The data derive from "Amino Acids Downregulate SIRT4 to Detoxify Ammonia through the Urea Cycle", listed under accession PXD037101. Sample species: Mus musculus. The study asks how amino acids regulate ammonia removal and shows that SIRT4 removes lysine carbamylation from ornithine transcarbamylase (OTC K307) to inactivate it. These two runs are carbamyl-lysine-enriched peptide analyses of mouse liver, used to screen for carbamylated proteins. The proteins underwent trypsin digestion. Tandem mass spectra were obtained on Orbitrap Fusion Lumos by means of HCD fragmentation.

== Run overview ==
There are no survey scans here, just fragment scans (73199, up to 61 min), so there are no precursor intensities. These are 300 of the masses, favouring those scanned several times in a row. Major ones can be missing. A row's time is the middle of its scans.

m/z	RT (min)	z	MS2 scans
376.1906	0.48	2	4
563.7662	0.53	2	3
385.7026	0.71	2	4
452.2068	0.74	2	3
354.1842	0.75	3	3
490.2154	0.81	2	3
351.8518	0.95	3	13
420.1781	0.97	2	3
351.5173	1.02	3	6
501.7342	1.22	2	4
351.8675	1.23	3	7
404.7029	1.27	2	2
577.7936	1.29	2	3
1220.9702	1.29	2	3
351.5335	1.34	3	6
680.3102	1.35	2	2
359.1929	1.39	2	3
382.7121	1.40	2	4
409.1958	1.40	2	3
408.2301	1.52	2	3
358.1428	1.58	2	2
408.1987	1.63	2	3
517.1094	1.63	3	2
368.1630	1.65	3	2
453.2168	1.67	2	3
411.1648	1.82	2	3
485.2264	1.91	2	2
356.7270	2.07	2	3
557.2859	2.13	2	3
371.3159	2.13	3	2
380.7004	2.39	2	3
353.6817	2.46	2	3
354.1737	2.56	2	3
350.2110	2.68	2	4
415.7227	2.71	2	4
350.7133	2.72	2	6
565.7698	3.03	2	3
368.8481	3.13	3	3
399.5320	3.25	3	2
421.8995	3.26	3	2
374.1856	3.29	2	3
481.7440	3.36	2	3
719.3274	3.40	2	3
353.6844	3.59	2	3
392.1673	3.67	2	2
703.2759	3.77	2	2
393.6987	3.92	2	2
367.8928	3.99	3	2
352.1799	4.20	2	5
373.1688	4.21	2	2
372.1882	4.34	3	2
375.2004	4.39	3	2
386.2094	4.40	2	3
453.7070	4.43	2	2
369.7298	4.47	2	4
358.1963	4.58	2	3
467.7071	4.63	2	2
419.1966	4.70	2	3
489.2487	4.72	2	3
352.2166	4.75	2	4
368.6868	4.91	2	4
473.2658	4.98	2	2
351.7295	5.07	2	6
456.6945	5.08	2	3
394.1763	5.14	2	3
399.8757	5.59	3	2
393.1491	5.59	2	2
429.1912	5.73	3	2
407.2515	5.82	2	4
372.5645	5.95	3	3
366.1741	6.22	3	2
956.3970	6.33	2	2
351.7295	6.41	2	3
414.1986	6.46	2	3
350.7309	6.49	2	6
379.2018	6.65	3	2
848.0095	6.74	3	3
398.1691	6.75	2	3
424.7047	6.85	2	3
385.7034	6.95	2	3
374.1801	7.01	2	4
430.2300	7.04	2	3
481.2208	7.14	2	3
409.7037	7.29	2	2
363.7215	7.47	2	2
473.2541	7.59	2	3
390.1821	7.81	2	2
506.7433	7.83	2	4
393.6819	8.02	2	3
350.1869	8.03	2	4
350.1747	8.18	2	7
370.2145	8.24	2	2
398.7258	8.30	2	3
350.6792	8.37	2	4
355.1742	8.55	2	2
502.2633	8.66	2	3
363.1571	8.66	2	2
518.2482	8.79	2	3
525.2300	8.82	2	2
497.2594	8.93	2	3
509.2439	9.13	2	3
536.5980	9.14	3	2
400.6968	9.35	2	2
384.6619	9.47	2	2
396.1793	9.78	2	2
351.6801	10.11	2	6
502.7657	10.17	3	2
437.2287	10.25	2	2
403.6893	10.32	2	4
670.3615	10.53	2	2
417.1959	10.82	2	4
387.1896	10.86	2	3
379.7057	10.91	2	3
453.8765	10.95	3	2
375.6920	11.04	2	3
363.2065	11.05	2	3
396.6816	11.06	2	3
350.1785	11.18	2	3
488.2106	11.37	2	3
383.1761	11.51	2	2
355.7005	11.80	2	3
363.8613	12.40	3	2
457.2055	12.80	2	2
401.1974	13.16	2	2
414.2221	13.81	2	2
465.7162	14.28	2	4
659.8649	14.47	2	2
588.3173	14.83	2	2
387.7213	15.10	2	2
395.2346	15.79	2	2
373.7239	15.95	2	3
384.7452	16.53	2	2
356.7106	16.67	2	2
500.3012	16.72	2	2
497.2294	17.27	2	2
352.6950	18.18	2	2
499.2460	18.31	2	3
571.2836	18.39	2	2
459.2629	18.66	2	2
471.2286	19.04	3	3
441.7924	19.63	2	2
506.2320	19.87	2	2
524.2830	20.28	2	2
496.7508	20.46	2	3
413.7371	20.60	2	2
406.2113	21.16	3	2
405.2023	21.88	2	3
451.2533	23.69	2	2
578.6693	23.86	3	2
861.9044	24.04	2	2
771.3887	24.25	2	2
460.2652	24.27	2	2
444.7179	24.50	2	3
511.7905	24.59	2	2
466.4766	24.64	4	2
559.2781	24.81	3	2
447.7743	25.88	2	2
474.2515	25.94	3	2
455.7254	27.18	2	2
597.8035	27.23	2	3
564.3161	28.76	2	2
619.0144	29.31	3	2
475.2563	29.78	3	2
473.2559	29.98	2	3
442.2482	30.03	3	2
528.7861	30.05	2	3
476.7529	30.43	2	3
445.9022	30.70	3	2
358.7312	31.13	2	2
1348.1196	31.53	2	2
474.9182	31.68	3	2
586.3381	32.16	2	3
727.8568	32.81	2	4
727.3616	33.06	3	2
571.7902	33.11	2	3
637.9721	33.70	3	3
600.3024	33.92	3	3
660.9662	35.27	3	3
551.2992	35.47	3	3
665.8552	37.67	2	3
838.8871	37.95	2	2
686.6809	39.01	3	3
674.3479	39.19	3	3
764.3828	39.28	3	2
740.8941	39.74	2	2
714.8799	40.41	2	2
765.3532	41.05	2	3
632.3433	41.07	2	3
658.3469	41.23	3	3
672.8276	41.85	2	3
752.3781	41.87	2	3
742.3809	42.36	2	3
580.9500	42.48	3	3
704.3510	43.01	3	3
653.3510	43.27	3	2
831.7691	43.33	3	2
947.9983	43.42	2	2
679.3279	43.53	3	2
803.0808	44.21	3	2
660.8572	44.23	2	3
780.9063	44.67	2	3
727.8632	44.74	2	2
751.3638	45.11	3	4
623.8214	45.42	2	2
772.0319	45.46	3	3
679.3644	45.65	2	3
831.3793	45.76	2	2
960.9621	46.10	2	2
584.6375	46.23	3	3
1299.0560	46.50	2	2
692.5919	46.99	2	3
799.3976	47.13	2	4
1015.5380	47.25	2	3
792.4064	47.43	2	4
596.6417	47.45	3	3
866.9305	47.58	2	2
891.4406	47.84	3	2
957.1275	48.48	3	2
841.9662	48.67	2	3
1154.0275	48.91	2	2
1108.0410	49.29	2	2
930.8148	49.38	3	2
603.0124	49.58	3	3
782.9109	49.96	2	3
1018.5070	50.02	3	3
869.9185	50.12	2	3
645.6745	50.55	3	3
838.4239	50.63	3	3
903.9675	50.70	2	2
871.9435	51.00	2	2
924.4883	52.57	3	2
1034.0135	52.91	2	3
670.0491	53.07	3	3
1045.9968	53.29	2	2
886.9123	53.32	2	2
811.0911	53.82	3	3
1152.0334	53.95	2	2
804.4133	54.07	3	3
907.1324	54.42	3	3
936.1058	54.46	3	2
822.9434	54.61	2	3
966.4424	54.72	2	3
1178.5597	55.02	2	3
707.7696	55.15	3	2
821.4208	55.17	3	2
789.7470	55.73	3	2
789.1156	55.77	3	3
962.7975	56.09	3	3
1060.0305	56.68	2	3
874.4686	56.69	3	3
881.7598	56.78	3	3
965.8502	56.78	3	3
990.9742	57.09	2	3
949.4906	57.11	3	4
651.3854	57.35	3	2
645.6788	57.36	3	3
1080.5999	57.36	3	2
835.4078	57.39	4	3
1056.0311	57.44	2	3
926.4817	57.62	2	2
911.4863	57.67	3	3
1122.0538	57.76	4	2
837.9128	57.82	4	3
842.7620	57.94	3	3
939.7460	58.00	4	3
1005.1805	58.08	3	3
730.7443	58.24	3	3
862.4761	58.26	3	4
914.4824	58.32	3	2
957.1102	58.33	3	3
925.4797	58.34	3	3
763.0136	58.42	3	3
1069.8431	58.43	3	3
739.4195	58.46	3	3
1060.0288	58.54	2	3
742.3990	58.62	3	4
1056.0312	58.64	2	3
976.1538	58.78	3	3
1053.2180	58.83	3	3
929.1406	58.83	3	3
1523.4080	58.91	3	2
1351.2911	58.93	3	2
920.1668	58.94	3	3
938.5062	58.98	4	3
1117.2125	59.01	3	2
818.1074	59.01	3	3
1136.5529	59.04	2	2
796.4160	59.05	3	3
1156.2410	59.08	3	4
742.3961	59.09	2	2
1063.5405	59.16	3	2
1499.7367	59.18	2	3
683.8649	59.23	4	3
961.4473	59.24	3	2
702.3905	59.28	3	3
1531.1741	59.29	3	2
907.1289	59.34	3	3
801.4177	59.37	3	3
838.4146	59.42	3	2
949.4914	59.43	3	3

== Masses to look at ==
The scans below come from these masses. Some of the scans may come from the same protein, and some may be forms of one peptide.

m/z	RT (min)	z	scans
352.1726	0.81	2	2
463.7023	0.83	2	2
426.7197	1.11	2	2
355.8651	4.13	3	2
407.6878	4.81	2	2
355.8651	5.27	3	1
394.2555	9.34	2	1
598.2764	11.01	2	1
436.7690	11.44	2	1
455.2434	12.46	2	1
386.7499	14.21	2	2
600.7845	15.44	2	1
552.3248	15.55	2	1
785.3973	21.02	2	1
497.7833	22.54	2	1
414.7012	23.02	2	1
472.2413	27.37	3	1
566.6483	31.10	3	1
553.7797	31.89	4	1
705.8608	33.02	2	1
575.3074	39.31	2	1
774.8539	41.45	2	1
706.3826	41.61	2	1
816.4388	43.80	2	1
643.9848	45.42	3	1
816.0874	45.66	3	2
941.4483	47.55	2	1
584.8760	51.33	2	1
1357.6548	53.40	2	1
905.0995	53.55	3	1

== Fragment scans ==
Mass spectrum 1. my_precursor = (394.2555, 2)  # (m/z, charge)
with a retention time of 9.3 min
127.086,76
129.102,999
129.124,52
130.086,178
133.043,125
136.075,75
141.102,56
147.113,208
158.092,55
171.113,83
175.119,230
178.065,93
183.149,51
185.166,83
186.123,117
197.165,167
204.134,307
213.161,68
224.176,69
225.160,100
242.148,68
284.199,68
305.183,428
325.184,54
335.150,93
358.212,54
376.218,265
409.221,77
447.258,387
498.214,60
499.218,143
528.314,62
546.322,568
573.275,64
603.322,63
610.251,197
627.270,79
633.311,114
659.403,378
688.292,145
Peak identities: y1 +K at 147.113; y2 +G at 204.134; y3 +T at 305.183; y4 +A at 376.218; y5 +A at 447.258; y6 +V at 546.322; y7 +L at 659.403; y1-18 at 129.102; y1-17 at 130.086; y2-18 at 186.123; y4-18 at 358.212; y6-18 at 528.314; b2-18 at 224.176; b2-17 at 225.160; int(VA) at 171.113; int(LV-28) at 185.166; int(LV) at 213.161; int(VAA) at 242.148; int(LVA) at 284.199
ID: KLVAATGK
Confidence: 99%
Runners-up: -

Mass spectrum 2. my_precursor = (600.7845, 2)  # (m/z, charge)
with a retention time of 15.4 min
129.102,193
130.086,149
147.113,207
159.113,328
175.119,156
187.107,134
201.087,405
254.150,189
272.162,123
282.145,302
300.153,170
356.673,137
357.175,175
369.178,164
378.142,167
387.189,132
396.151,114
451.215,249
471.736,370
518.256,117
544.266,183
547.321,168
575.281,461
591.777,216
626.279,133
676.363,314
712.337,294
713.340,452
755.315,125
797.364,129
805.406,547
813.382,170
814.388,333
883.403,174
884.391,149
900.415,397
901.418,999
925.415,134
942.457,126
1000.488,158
Peak identities: y1 +K at 147.113; y4 +NQE at 518.256; y5 +G at 575.281; y6 +H at 712.337; y6^2+ at 356.673; y7 +T at 813.382; y8 +S at 900.415; b6 at 626.279; b8 +GN at 797.364; b9 +Q at 925.415; y1-18 at 129.102; y1-17 at 130.086; y3-17 at 387.189; y8-17 at 883.403; precursor-18^2+ at 591.777
ID: [+43.0058]-ASVSTHGNQEK
Confidence: 85%
Runners-up: -

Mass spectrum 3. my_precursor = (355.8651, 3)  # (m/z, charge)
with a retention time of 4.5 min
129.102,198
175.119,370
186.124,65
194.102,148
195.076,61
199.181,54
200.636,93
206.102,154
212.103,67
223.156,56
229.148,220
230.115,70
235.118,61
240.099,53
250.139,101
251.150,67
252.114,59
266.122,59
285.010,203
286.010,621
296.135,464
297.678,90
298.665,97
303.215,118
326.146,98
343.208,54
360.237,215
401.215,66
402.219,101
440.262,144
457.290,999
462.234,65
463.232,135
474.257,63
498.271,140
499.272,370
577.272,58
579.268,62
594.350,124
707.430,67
Peak identities: y1 +R at 175.119; y2 +K at 303.215; y3 +G at 360.237; y4 +P at 457.290; y4^2+ at 229.148; y5 +H at 594.350; y5^2+ at 297.678; y6 +L at 707.430; b2 +TQ at 230.115; y3-17 at 343.208; y4-17 at 440.262; y8-17^2+ at 474.257; b2-18 at 212.103; int(GK) at 186.124; int(LH-28) at 223.156; int(HP) at 235.118; int(LH) at 251.150
ID: TQELHPGKR
Confidence: 99%
Runners-up: -

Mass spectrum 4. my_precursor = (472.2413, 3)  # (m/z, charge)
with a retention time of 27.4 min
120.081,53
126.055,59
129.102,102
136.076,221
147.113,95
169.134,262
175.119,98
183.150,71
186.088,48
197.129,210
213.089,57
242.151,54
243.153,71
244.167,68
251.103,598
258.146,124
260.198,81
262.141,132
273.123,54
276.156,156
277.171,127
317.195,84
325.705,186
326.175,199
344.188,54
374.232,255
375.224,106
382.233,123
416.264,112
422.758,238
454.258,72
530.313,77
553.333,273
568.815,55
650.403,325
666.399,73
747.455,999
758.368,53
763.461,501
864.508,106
Peak identities: y1 +R at 175.119; y3 +AA at 317.195; y4 +V at 416.264; y7 +PLH at 763.461; y7^2+ at 382.233; y8 +T at 864.508; y11^2+ +SGQ at 568.815; a2 at 251.103; int(VAA) at 242.151; int(SGQ) at 273.123; Imm-Y at 136.076
ID: DYSGQTPLHVAAR
Confidence: 99%
Runners-up: -

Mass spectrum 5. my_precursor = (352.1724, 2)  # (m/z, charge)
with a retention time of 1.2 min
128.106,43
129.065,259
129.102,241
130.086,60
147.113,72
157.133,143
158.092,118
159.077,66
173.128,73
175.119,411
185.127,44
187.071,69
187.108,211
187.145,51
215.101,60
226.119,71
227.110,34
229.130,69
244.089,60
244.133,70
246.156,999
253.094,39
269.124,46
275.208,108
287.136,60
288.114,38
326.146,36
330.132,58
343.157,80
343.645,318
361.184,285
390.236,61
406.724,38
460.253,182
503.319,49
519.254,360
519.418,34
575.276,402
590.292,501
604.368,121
Peak identities: y1 +R at 175.119; y2 +A at 246.156; y3 +D at 361.184; y4 +V at 460.253; y5 +D at 575.276; b2 +GA at 129.065; b3 +D at 244.089; b4 +V at 343.157; y1-17 at 158.092; y2-17 at 229.130; int(AD-28) at 159.077; int(AD) at 187.071; int(DV-28) at 187.108; int(DV) at 215.101
ID: GADVDAR
Confidence: 98%
Runners-up: -

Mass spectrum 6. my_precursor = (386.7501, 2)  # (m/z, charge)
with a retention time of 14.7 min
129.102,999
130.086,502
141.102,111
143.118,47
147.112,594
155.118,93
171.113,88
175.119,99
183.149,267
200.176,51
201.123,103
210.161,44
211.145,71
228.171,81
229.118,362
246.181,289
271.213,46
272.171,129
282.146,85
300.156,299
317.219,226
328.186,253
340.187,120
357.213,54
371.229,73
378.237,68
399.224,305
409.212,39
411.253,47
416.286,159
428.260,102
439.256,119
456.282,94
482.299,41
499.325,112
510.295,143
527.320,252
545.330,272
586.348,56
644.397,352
Peak identities: y1 +K at 147.112; y2 +V at 246.181; y3 +A at 317.219; y4 +V at 416.286; y5 +E at 545.330; y6 +V at 644.397; b2 +KV at 228.171; b3 +E at 357.213; b4 +V at 456.282; b5 +A at 527.320; y1-18 at 129.102; y1-17 at 130.086; b2-18 at 210.161; b2-17 at 211.145; b3-17 at 340.187; b4-17 at 439.256; b5-17 at 510.295; a2 at 200.176; a5 at 499.325; precursor-17^2+ at 378.237; int(VA-28) at 143.118; int(VA) at 171.113; int(VE-28) at 201.123; int(VE) at 229.118; int(EVA-18) at 282.146; int(EVA) at 300.156; int(VEV) at 328.186; int(VEVA) at 399.224
ID: KVEVAVK
Confidence: 99%
Runners-up: -

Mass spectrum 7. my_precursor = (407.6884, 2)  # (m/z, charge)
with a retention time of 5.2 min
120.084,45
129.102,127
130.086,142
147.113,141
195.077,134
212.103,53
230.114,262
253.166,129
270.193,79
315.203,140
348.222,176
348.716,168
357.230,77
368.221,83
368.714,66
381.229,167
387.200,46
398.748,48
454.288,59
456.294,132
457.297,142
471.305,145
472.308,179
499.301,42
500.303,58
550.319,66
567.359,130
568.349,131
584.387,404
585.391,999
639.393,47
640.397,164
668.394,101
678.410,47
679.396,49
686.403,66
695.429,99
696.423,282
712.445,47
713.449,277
Peak identities: y3 +PDR at 387.200
ID: EPSNPDR
Confidence: 60%
Runners-up: -
Probably co-isolated: TQIRPAK (2+, m/z 407.25): y1 at 147.113; b2 at 230.114; y3 at 315.203; y4 at 471.305; b4 at 499.301; y5 at 584.387; y6 at 712.445

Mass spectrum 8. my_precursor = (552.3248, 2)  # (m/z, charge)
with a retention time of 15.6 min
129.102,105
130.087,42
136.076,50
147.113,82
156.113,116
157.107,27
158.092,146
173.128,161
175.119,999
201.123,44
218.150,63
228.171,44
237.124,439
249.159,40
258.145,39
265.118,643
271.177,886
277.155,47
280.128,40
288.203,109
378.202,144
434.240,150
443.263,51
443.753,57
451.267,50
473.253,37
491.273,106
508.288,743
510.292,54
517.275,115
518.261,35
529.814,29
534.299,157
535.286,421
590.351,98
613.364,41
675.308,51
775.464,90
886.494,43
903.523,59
Peak identities: y1 +K at 147.113; y2 +A at 218.150; y6 at 590.351; y7 +K[+57.0215] at 775.464; y8 +Q at 903.523; b2 +SL at 201.123; b5 +QK[+57.0215]V at 613.364; b8 +TTA at 886.494; b8^2+ at 443.753; y1-18 at 129.102; y1-17 at 130.087; y3-18 at 271.177; y8-18^2+ at 443.263; a2 at 173.128
ID: SLQK[+57.0215]VTTAAK
Confidence: 40%
Runners-up: -

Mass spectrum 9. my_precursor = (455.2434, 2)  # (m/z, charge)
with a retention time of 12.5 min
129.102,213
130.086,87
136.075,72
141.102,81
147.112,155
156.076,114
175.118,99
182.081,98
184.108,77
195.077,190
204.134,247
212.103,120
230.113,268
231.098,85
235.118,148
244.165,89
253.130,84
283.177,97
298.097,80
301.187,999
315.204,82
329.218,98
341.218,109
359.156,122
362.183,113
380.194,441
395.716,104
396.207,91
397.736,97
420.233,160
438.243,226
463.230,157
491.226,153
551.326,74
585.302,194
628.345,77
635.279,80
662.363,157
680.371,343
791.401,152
Compared with scan 3, the neutral mass is about 156.10 Da lighter. Shared peaks include scan 3's b2. Shifted by that mass: scan 3's y2 to 147.112 (y1 here), y3 to 204.134 (y2 here), y4 to 301.187 (y3 here), y5 to 438.243 (y4 here), y6 to 551.326 (y5 here).
Peak identities: y1 +K at 147.112; y2 +G at 204.134; y3 +P at 301.187; y4 +H at 438.243; y5 +L at 551.326; y6 +E at 680.371; b2 +TQ at 230.113; b3 +E at 359.156; y1-18 at 129.102; y1-17 at 130.086; y3-18 at 283.177; y4-18 at 420.233; y6-18 at 662.363; y7-17 at 791.401; y7-18^2+ at 395.716; y7-17^2+ at 396.207; b2-18 at 212.103; int(HP) at 235.118; int(ELH-18) at 362.183; int(ELH) at 380.194
ID: TQELHPGK
Confidence: 99%
Runners-up: -

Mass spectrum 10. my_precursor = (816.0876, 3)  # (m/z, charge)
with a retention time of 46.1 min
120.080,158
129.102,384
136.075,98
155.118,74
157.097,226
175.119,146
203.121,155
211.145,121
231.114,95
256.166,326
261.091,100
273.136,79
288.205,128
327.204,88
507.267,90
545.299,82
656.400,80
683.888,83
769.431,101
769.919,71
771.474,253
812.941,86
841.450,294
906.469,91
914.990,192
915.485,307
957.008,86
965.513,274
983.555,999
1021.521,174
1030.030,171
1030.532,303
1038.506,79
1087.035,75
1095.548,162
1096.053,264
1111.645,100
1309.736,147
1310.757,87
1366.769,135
Peak identities: y1 +R at 175.119; y2 +L at 288.205; y4 +QE at 545.299; y6 +LL at 771.474; y8 +PD at 983.555; y9 +K at 1111.645; y11 +PT at 1309.736; y12 +G at 1366.769; y12^2+ at 683.888; y14^2+ +GN at 769.431; y15^2+ +S at 812.941; y16^2+ +G at 841.450; y17^2+ +F at 914.990; y18^2+ +T at 965.513; y19^2+ +E at 1030.030; y20^2+ +M at 1095.548; b2 +GV at 157.097; b3 +V at 256.166; y17-17^2+ at 906.469; y18-17^2+ at 957.008; y19-17^2+ at 1021.521; y20-17^2+ at 1087.035; a2 at 129.102; int(ME) at 261.091; int(PTK) at 327.204; Imm-F at 120.080; y17^2+ iso1 at 915.485; y19^2+ iso1 at 1030.532; y20^2+ iso1 at 1096.053
ID: GVVMETFGSGNGPTKPDLLQELR picked at isotope +1
Confidence: 99%
Runners-up: -

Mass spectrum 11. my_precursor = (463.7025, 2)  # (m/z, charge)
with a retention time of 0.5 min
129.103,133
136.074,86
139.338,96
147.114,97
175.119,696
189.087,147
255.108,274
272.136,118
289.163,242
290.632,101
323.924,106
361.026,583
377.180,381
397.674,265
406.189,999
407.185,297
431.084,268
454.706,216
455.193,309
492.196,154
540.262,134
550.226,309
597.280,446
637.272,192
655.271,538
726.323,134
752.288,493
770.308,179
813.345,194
Peak identities: y1 +R at 175.119; y3 +SD at 377.180; y5 +YD at 655.271; y6^2+ +R at 406.189; b2 +DR at 272.136; b4 +YD at 550.226; b6 +SD at 752.288; y6-17^2+ at 397.674; b2-17 at 255.108; precursor-17^2+ at 455.193; Imm-Y at 136.074
ID: DRYDSDR
Confidence: 99%
Runners-up: -

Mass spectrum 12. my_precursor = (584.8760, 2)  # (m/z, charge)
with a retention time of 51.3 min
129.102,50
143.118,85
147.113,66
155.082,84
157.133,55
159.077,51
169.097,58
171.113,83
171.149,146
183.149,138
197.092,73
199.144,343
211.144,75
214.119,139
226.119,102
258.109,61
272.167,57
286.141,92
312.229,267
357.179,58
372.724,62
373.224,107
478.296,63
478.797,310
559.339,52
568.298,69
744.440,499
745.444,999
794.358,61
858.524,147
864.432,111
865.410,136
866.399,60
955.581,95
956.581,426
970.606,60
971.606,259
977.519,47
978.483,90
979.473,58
Peak identities: y6 at 744.440; y6^2+ at 372.724; y8 +LI at 970.606; b2 +VV at 199.144; b3 +L at 312.229; a2 at 171.149
ID: VVLIPYVLPR
Confidence: 90%
Runners-up: -

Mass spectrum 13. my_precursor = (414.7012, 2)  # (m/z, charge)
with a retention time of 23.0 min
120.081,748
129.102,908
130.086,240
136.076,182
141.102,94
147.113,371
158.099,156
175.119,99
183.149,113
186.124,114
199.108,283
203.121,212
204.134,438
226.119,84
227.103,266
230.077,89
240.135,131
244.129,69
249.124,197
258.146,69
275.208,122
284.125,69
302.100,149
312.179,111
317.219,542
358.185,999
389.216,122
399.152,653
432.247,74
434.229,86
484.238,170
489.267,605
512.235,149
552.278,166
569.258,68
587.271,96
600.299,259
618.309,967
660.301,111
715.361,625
Peak identities: no ion series assigned
ID: unknown
Part of the spectrum fits: LPEGDLGK (2+, m/z 414.73): y1 at 147.113; y2 at 204.134; y3 at 317.219; y4 at 432.247; y5 at 489.267; b5 at 512.235; y6 at 618.309; y7 at 715.361

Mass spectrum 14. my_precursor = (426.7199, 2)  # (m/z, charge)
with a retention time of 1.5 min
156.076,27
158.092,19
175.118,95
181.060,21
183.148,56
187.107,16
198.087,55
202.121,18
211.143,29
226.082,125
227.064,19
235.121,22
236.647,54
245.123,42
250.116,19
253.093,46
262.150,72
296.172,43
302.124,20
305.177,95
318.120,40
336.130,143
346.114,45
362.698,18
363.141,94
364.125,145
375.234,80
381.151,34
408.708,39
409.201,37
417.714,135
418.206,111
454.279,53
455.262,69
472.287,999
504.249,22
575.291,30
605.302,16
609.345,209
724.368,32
Peak identities: y1 +R at 175.118; y2 +S at 262.150; y3 +I at 375.234; y4 +P at 472.287; y4^2+ at 236.647; y5 +H at 609.345; y5^2+ at 305.177; y6 +D at 724.368; b3 +QDH at 381.151; y1-17 at 158.092; y2-17 at 245.123; y4-18 at 454.279; y4-17 at 455.262; y5-18^2+ at 296.172; b2-18 at 226.082; b2-17 at 227.064; b3-18 at 363.141; b3-17 at 364.125; precursor-18^2+ at 417.714; precursor-17^2+ at 418.206; int(PI-28) at 183.148; int(PI) at 211.143; int(HP) at 235.121; int(DH) at 253.093
ID: QDHPISR
Confidence: 99%
Runners-up: -

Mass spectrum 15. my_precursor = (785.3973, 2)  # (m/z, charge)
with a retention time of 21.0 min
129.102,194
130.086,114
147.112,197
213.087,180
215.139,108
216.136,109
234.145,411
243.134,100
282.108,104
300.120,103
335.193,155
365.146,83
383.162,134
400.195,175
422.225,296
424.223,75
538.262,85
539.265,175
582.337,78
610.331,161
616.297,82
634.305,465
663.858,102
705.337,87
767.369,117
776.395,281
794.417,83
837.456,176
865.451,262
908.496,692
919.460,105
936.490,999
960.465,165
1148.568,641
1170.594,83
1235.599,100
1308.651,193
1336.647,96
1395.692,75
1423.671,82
Peak identities: y1 +K at 147.112; y2 +S at 234.145; y3 +T at 335.193; y4 +S at 422.225; y6 +PD at 634.305; y7 +A at 705.337; y10 +PSA at 960.465; y12 +PL at 1170.594; y13^2+ +R at 663.858; b3 +QDR at 400.195; b5 +PL at 610.331; b7 +PS at 794.417; b8 +A at 865.451; b9 +A at 936.490; b11 +PD at 1148.568; b12 +S at 1235.599; b13 +T at 1336.647; b14 +S at 1423.671; y1-18 at 129.102; y1-17 at 130.086; y2-18 at 216.136; y6-18 at 616.297; b3-17 at 383.162; b8-18^2+ at 424.223; b9-17 at 919.460; a5 at 582.337; a8 at 837.456; a9 at 908.496; a13 at 1308.651; a14 at 1395.692; precursor-18^2+ at 776.395; int(PD) at 213.087; int(PDS-18) at 282.108; int(PDS) at 300.120
ID: QDRPLPSAAPDSTSK
Confidence: 99%
Runners-up: -

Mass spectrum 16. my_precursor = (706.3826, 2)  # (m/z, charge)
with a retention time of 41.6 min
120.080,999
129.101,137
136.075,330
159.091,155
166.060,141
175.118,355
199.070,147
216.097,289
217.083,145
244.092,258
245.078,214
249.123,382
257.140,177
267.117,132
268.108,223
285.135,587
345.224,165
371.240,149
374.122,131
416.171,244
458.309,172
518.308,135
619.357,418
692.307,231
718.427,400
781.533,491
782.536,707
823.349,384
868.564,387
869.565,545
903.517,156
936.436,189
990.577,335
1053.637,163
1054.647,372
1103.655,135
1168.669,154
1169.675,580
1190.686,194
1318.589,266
Peak identities: y1 +R at 175.118; y3 +AV at 345.224; y4 +L at 458.309; y7 +PLL at 781.533; y8 +S at 868.564; y10 +GQ at 1053.637; y11 +D at 1168.669; b2 +NE at 244.092; b8-18 at 823.349; b9-18 at 936.436; a2 at 216.097
ID: NEDGQSPLLLAVR
Confidence: 99%
Runners-up: -

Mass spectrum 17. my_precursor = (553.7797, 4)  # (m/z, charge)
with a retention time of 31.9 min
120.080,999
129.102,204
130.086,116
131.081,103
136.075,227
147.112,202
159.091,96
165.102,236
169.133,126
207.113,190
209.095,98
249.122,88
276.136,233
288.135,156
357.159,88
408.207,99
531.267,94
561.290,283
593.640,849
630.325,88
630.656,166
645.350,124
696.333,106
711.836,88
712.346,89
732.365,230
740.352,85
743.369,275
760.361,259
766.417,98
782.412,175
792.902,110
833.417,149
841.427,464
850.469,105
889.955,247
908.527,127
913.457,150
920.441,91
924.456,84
Peak identities: y1 +K at 147.112; y5 at 645.350; y6 +H at 782.412; y7 +M at 913.457; y11^2+ at 743.369; y12^2+ +V at 792.902; y13^2+ +P at 841.427; y13^3+ at 561.290; y14^2+ +P at 889.955; y14^3+ at 593.640; y1-18 at 129.102; y1-17 at 130.086; b3-18 at 288.135; a2 at 131.081; int(FQ) at 276.136; int(PVC[+57.0215]) at 357.159; Imm-F at 120.080
ID: ASFQPPVC[+57.0215]NK[+57.0215]LMHQEQLK
Confidence: 40%
Runners-up: -

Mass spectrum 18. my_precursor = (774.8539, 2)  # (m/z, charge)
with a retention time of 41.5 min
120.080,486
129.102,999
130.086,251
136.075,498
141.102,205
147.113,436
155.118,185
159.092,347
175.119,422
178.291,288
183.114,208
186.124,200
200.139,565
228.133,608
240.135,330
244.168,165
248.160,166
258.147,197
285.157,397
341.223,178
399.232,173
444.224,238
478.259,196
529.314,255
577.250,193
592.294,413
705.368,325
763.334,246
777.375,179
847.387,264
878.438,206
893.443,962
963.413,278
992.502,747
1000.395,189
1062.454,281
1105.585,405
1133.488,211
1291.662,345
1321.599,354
Peak identities: y1 +K at 147.113; y5 at 577.250; y6 +W at 763.334; y8 +EA at 963.413; y9 +V at 1062.454; y10 +A at 1133.488; y12 +GM at 1321.599; b2 +NL at 228.133; b3 +G at 285.157; y1-18 at 129.102; y1-17 at 130.086; y2-18 at 186.124; a2 at 200.139; Imm-W at 159.092
ID: NLGMAVEAWDEEGK
Confidence: 99%
Runners-up: -

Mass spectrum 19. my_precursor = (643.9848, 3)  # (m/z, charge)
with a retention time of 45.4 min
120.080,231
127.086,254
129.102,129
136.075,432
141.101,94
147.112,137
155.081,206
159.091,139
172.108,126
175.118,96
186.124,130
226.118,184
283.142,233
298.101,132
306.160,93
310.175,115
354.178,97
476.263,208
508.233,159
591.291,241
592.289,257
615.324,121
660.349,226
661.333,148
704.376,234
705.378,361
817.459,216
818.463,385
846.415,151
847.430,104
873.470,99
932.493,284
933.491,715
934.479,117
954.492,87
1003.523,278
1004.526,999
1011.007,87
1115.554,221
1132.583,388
Peak identities: y1 +R at 175.118; y6 at 660.349; b2 +HC[+57.0215] at 298.101; b4 +PL at 508.233; Imm-F at 120.080; Imm-W at 159.091
ID: HC[+57.0215]PLPQTTFWGMVTPR picked at isotope +2
Confidence: 75%
Runners-up: -

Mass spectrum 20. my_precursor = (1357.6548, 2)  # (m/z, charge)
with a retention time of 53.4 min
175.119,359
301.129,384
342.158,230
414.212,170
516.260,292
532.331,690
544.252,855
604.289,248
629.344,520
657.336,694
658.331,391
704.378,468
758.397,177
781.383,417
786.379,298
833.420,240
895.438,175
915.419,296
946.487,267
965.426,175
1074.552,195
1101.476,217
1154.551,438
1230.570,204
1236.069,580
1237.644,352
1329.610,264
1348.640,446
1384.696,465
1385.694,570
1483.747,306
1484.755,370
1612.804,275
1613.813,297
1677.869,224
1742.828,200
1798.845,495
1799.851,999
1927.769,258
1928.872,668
Peak identities: y1 +R at 175.119; y4 +MIL at 532.331; y6 +GD at 704.378; y7 +E at 833.420; y8 +L at 946.487; y9 +Q at 1074.552; y10 +Y at 1237.644; y11 +F at 1384.696; y12 +V at 1483.747; y13 +E at 1612.804; y15 +GE at 1798.845; b4 at 544.252; b5 +I at 657.336; b6 +E at 786.379; b7 +E at 915.419; b9 +GE at 1101.476; b11 +EV at 1329.610; y5-18 at 629.344; a4 at 516.260; precursor-17^2+ at 1348.640; int(YH) at 301.129; int(YHI) at 414.212; y11 iso1 at 1385.694; y12 iso1 at 1484.755; y13 iso1 at 1613.813; y15 iso1 at 1799.851
ID: KDYHIEEGEEVFYQLEGDMILR picked at isotope +1
Confidence: 90%
Runners-up: -

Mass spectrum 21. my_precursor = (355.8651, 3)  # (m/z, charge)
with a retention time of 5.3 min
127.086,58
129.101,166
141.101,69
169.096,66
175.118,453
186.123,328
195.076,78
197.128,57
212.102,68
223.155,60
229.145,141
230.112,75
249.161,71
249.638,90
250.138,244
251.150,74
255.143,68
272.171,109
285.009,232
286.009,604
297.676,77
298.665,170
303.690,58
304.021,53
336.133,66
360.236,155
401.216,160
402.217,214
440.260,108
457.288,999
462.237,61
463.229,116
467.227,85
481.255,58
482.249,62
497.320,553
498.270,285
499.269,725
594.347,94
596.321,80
Same precursor as scan 3. Recurring here: that scan's b2, y1, y3, y4, y4^2+, y5 and y5^2+.
Peak identities: y1 +R at 175.118; y3 +GK at 360.236; y4 +P at 457.288; y4^2+ at 229.145; y5 +H at 594.347; y5^2+ at 297.676; b2 +TQ at 230.112; y4-17 at 440.260; b2-18 at 212.102
ID: TQELHPGKR
Confidence: 99%
Runners-up: -

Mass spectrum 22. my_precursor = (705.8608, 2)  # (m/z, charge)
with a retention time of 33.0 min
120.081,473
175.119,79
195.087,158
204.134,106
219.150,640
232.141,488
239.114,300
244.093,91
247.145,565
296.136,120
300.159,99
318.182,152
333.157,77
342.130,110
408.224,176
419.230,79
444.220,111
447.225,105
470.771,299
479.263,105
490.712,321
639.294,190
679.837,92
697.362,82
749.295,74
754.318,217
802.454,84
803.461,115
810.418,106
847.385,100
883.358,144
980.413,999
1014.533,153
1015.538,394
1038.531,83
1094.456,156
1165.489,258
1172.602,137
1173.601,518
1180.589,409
Peak identities: y1 +R at 175.119; y6 at 802.454; y8 +PD at 1014.533; y10 +GT at 1172.602; b2 +TH at 239.114; b3 +G at 296.136
ID: THGTPDLVQWTR
Confidence: 90%
Runners-up: -
Probably co-isolated: VFANPEDC[+57.0215]AGFGK (2+, m/z 706.32): y2 at 204.134; b2 at 247.145; b3 at 318.182; y4 at 408.224; y5 at 479.263; y6 at 639.294; y7 at 754.318; y8 at 883.358; y9 at 980.413; y10 at 1094.456; y11 at 1165.489

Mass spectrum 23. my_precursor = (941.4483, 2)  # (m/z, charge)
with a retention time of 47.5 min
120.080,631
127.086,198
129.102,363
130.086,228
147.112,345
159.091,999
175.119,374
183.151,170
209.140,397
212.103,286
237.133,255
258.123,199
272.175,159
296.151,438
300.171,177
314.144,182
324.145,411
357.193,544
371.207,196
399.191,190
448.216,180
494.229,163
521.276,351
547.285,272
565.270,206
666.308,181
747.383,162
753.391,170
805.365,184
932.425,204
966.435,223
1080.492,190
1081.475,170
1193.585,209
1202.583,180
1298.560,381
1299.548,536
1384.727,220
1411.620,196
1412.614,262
Peak identities: y1 +K at 147.112; y4 +DTM at 494.229; y5 +A at 565.270; y9 at 966.435; y12 +SMN at 1298.560; y13 +L at 1411.620; b3 +VAW at 357.193; y1-18 at 129.102; y1-17 at 130.086; precursor-17^2+ at 932.425; int(AWL) at 371.207; Imm-W at 159.091; y13 iso1 at 1412.614
ID: VAWLLSMNGSQEADTMK picked at isotope +1
Confidence: 90%
Runners-up: -

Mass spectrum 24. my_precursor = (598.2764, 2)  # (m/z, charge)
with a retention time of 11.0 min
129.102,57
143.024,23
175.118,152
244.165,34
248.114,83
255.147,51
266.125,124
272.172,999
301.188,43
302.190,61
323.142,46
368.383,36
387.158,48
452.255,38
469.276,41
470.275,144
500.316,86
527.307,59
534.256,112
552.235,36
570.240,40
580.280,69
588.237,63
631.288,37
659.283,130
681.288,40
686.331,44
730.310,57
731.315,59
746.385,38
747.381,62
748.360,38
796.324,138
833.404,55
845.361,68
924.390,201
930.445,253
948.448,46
Peak identities: y1 +R at 175.118; y2 +P at 272.172; y9 at 930.445; y10^2+ +H at 534.256; b3 +GAH at 266.125; b4 +G at 323.142; b8 at 681.288; b10 +QD at 924.390; y2-17 at 255.147; b3-18 at 248.114
ID: GAHGGTAEQDPR
Confidence: 99%
Runners-up: -

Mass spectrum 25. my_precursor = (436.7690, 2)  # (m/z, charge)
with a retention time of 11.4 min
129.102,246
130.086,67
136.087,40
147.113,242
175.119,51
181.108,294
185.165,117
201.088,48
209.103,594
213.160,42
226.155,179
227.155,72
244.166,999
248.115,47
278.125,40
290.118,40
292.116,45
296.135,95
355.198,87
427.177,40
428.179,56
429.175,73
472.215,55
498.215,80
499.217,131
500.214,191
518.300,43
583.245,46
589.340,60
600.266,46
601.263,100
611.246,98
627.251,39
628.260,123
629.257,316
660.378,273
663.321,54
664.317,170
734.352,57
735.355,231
Peak identities: y1 +R at 175.119; y4 +TGK[+57.0215] at 518.300; y5 +A at 589.340; y6 +A at 660.378; b2 +LV at 213.160; a2 at 185.165
ID: LVAATGK[+57.0215]R
Confidence: 40%
Runners-up: -

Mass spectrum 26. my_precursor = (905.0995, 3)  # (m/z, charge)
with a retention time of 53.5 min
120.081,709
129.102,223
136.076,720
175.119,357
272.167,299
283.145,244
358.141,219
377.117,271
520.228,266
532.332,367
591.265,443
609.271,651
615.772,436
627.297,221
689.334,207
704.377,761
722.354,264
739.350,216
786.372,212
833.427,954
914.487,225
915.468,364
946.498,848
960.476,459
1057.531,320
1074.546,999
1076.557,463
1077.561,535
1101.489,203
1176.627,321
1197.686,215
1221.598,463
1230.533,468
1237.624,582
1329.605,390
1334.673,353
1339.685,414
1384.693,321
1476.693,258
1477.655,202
Peak identities: y1 +R at 175.119; y4 +MIL at 532.332; y6 +GD at 704.377; y7 +E at 833.427; y8 +L at 946.498; y9 +Q at 1074.546; y10 +Y at 1237.624; y11 +F at 1384.693; b6 at 786.372; b9 +EGE at 1101.489; b10 +E at 1230.533; b10^2+ at 615.772; b11 +V at 1329.605; b12 +F at 1476.693; y9-17 at 1057.531; Imm-F at 120.081; Imm-Y at 136.076
ID: KDYHIEEGEEVFYQLEGDMILR
Confidence: 99%
Runners-up: -

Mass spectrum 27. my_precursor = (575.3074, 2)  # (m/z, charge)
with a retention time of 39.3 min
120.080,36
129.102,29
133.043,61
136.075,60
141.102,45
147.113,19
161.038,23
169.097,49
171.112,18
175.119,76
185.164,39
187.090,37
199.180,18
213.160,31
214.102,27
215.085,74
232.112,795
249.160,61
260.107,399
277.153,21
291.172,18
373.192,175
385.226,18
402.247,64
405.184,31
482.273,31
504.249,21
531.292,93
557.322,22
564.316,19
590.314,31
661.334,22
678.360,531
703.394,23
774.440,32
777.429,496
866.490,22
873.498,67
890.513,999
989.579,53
Peak identities: y1 +R at 175.119; y3 +QV at 402.247; y4 +E at 531.292; y5 +F at 678.360; y6 +V at 777.429; y7 +L at 890.513; y8 +V at 989.579; b2 +C[+57.0215]V at 260.107; b3 +L at 373.192; y5-17 at 661.334; a1 at 133.043; a2 at 232.112; int(VL-28) at 185.164; int(VL) at 213.160; int(VFEQ) at 504.249; Imm-F at 120.080
ID: C[+57.0215]VLVFEQVR
Confidence: 99%
Runners-up: -

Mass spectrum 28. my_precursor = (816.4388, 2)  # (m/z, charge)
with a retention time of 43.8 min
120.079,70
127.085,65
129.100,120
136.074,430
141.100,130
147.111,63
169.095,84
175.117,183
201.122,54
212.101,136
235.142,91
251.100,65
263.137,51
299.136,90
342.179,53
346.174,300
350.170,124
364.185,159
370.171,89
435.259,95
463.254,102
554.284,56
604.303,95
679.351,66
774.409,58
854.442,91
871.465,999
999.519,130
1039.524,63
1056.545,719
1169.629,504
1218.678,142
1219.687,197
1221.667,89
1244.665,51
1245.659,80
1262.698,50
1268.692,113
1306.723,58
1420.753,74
Peak identities: y1 +R at 175.117; y5 at 604.303; y7 +GL at 774.409; y8 +P at 871.465; y9 +Q at 999.519; y10 +G at 1056.545; y11 +L at 1169.629; y12 +V at 1268.692; b2 +LS at 201.122; b3 +Y at 364.185; b4 +V at 463.254; y8-17 at 854.442; y10-17 at 1039.524; b3-18 at 346.174; a4 at 435.259; int(YV-28) at 235.142; int(SY) at 251.100; int(YV) at 263.137; int(SYV) at 350.170; Imm-Y at 136.074
ID: LSYVLGQPGLSLNDR
Confidence: 99%
Runners-up: -

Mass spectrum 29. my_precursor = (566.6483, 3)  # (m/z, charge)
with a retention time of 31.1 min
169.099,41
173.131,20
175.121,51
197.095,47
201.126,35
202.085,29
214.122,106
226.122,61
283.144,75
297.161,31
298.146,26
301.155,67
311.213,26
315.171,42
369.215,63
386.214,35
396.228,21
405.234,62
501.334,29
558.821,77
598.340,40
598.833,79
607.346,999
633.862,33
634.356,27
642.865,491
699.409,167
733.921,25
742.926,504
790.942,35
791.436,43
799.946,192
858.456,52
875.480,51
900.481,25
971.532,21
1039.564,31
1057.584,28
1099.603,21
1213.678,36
Peak identities: y1 +R at 175.121; y4 +GLR at 501.334; y8 at 875.480; y11^2+ +GAI at 558.821; y12 +P at 1213.678; y12^2+ at 607.346; y13^2+ +A at 642.865; y14^2+ +L at 699.409; y15^2+ +S at 742.926; y16^2+ +N at 799.946; b2 +VN at 214.122; b3 +S at 301.155; y7-17^2+ at 386.214; y8-17 at 858.456; y11-17 at 1099.603; y12-18^2+ at 598.340; y12-17^2+ at 598.833; y13-18^2+ at 633.862; y13-17^2+ at 634.356; y15-18^2+ at 733.921; y16-18^2+ at 790.942; y16-17^2+ at 791.436; b2-17 at 197.095; b3-18 at 283.144; b4-18 at 396.228; int(AP) at 169.099; int(SL-28) at 173.131; int(SL) at 201.126; int(NS) at 202.085; int(APG) at 226.122; int(APGA) at 297.161; int(NSL) at 315.171
ID: VNSLAPGAISGTEGLRR
Confidence: 99%
Runners-up: -

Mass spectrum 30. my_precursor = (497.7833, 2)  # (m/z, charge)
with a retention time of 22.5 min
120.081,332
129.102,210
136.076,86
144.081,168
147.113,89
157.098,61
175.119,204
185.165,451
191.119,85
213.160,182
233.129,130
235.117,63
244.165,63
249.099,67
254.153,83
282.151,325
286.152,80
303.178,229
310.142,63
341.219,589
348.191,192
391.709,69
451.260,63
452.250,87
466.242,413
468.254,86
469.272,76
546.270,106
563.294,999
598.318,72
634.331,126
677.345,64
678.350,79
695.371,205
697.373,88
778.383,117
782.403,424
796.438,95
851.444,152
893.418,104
Peak identities: y1 +K at 147.113; y2 +P at 244.165; y3 +P at 341.219; y4 +Q at 469.272; y5 +E at 598.318; y6 +P at 695.371; y6^2+ at 348.191; y7 +S at 782.403; y7^2+ at 391.709; b2 +LV at 213.160; y1-18 at 129.102; y4-17 at 452.250; y6-17 at 678.350; a2 at 185.165
ID: LVSPEQPPK
Confidence: 99%
Runners-up: -
Probably co-isolated: KKFPPDGSAPYGAR (3+, m/z 497.60): y1 at 175.119; y3 at 303.178; y4 at 466.242; y5 at 563.294; y6 at 634.331; y8 at 778.383

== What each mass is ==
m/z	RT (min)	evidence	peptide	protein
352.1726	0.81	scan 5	GADVDAR	Aspg
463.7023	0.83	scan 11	DRYDSDR	Eif4b
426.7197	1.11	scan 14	QDHPISR	Bckdha
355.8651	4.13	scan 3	TQELHPGKR	Soat2
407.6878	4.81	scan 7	EPSNPDR (uncertain)	Eif4b, if the peptide is right
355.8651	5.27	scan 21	TQELHPGKR	Soat2
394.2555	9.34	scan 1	KLVAATGK	Decr2
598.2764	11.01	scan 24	GAHGGTAEQDPR	Epb41l2
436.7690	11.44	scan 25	LVAATGK[+57.0215]R (only a guess)	Decr2, if the peptide is right
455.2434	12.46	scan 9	TQELHPGK	Soat2
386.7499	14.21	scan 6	KVEVAVK	Aacs
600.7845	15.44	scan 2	[+43.0058]-ASVSTHGNQEK	Ociad2
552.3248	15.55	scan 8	SLQK[+57.0215]VTTAAK (only a guess)	Decr2, if the peptide is right
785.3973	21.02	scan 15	QDRPLPSAAPDSTSK	Soat2
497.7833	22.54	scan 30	LVSPEQPPK	Epb41l2
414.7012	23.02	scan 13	no label	-
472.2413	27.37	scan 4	DYSGQTPLHVAAR	Aspg
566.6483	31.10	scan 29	VNSLAPGAISGTEGLRR	Decr2
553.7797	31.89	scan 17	ASFQPPVC[+57.0215]NK[+57.0215]LMHQEQLK (only a guess)	Haao, if the peptide is right
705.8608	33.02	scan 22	THGTPDLVQWTR	Soat2
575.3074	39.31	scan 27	C[+57.0215]VLVFEQVR	Soat2
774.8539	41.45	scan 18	NLGMAVEAWDEEGK	Aacs
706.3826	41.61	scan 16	NEDGQSPLLLAVR	Aspg
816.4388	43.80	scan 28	LSYVLGQPGLSLNDR	Aspg
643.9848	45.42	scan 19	HC[+57.0215]PLPQTTFWGMVTPR picked at isotope +2 (uncertain)	Soat2, if the peptide is right
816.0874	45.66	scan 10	GVVMETFGSGNGPTKPDLLQELR picked at isotope +1	Aspg
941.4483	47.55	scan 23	VAWLLSMNGSQEADTMK picked at isotope +1	Aspg
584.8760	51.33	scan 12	VVLIPYVLPR	Aacs
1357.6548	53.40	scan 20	KDYHIEEGEEVFYQLEGDMILR picked at isotope +1	Haao
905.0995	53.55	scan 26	KDYHIEEGEEVFYQLEGDMILR	Haao

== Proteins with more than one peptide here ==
- Scans 1 and 29: 2 peptides of Peroxisomal 2,4-dienoyl-CoA reductase [(3E)-enoyl-CoA-producing] (Decr2, Q9WV68). These scans cover residues 71-78 and 203-219 of its 292 residues. Scans 8 and 25 may belong here too.
- Scans 3, 9, 15, 21, 22 and 27: 5 peptides of Sterol O-acyltransferase 2 (Soat2, O88908). These scans cover residues 31-42, 77-100 and 233-241 of its 525 residues. Scan 19 may belong here too.
- Scans 4, 5, 10, 16, 23 and 28: 6 peptides of 60 kDa lysophospholipase (Aspg, A0JNU3). These scans cover residues 262-284, 334-348, 378-394, 428-440 and 454-473 of its 564 residues.
- Scans 6, 12 and 18: 3 peptides of Acetoacetyl-CoA synthetase (Aacs, Q9D2R0). These scans cover residues 236-245, 463-476 and 634-640 of its 672 residues.
- Scans 24 and 30: 2 peptides of Band 4.1-like protein 2 (Epb41l2, O70318). These scans cover residues 490-498 and 811-822 of its 988 residues.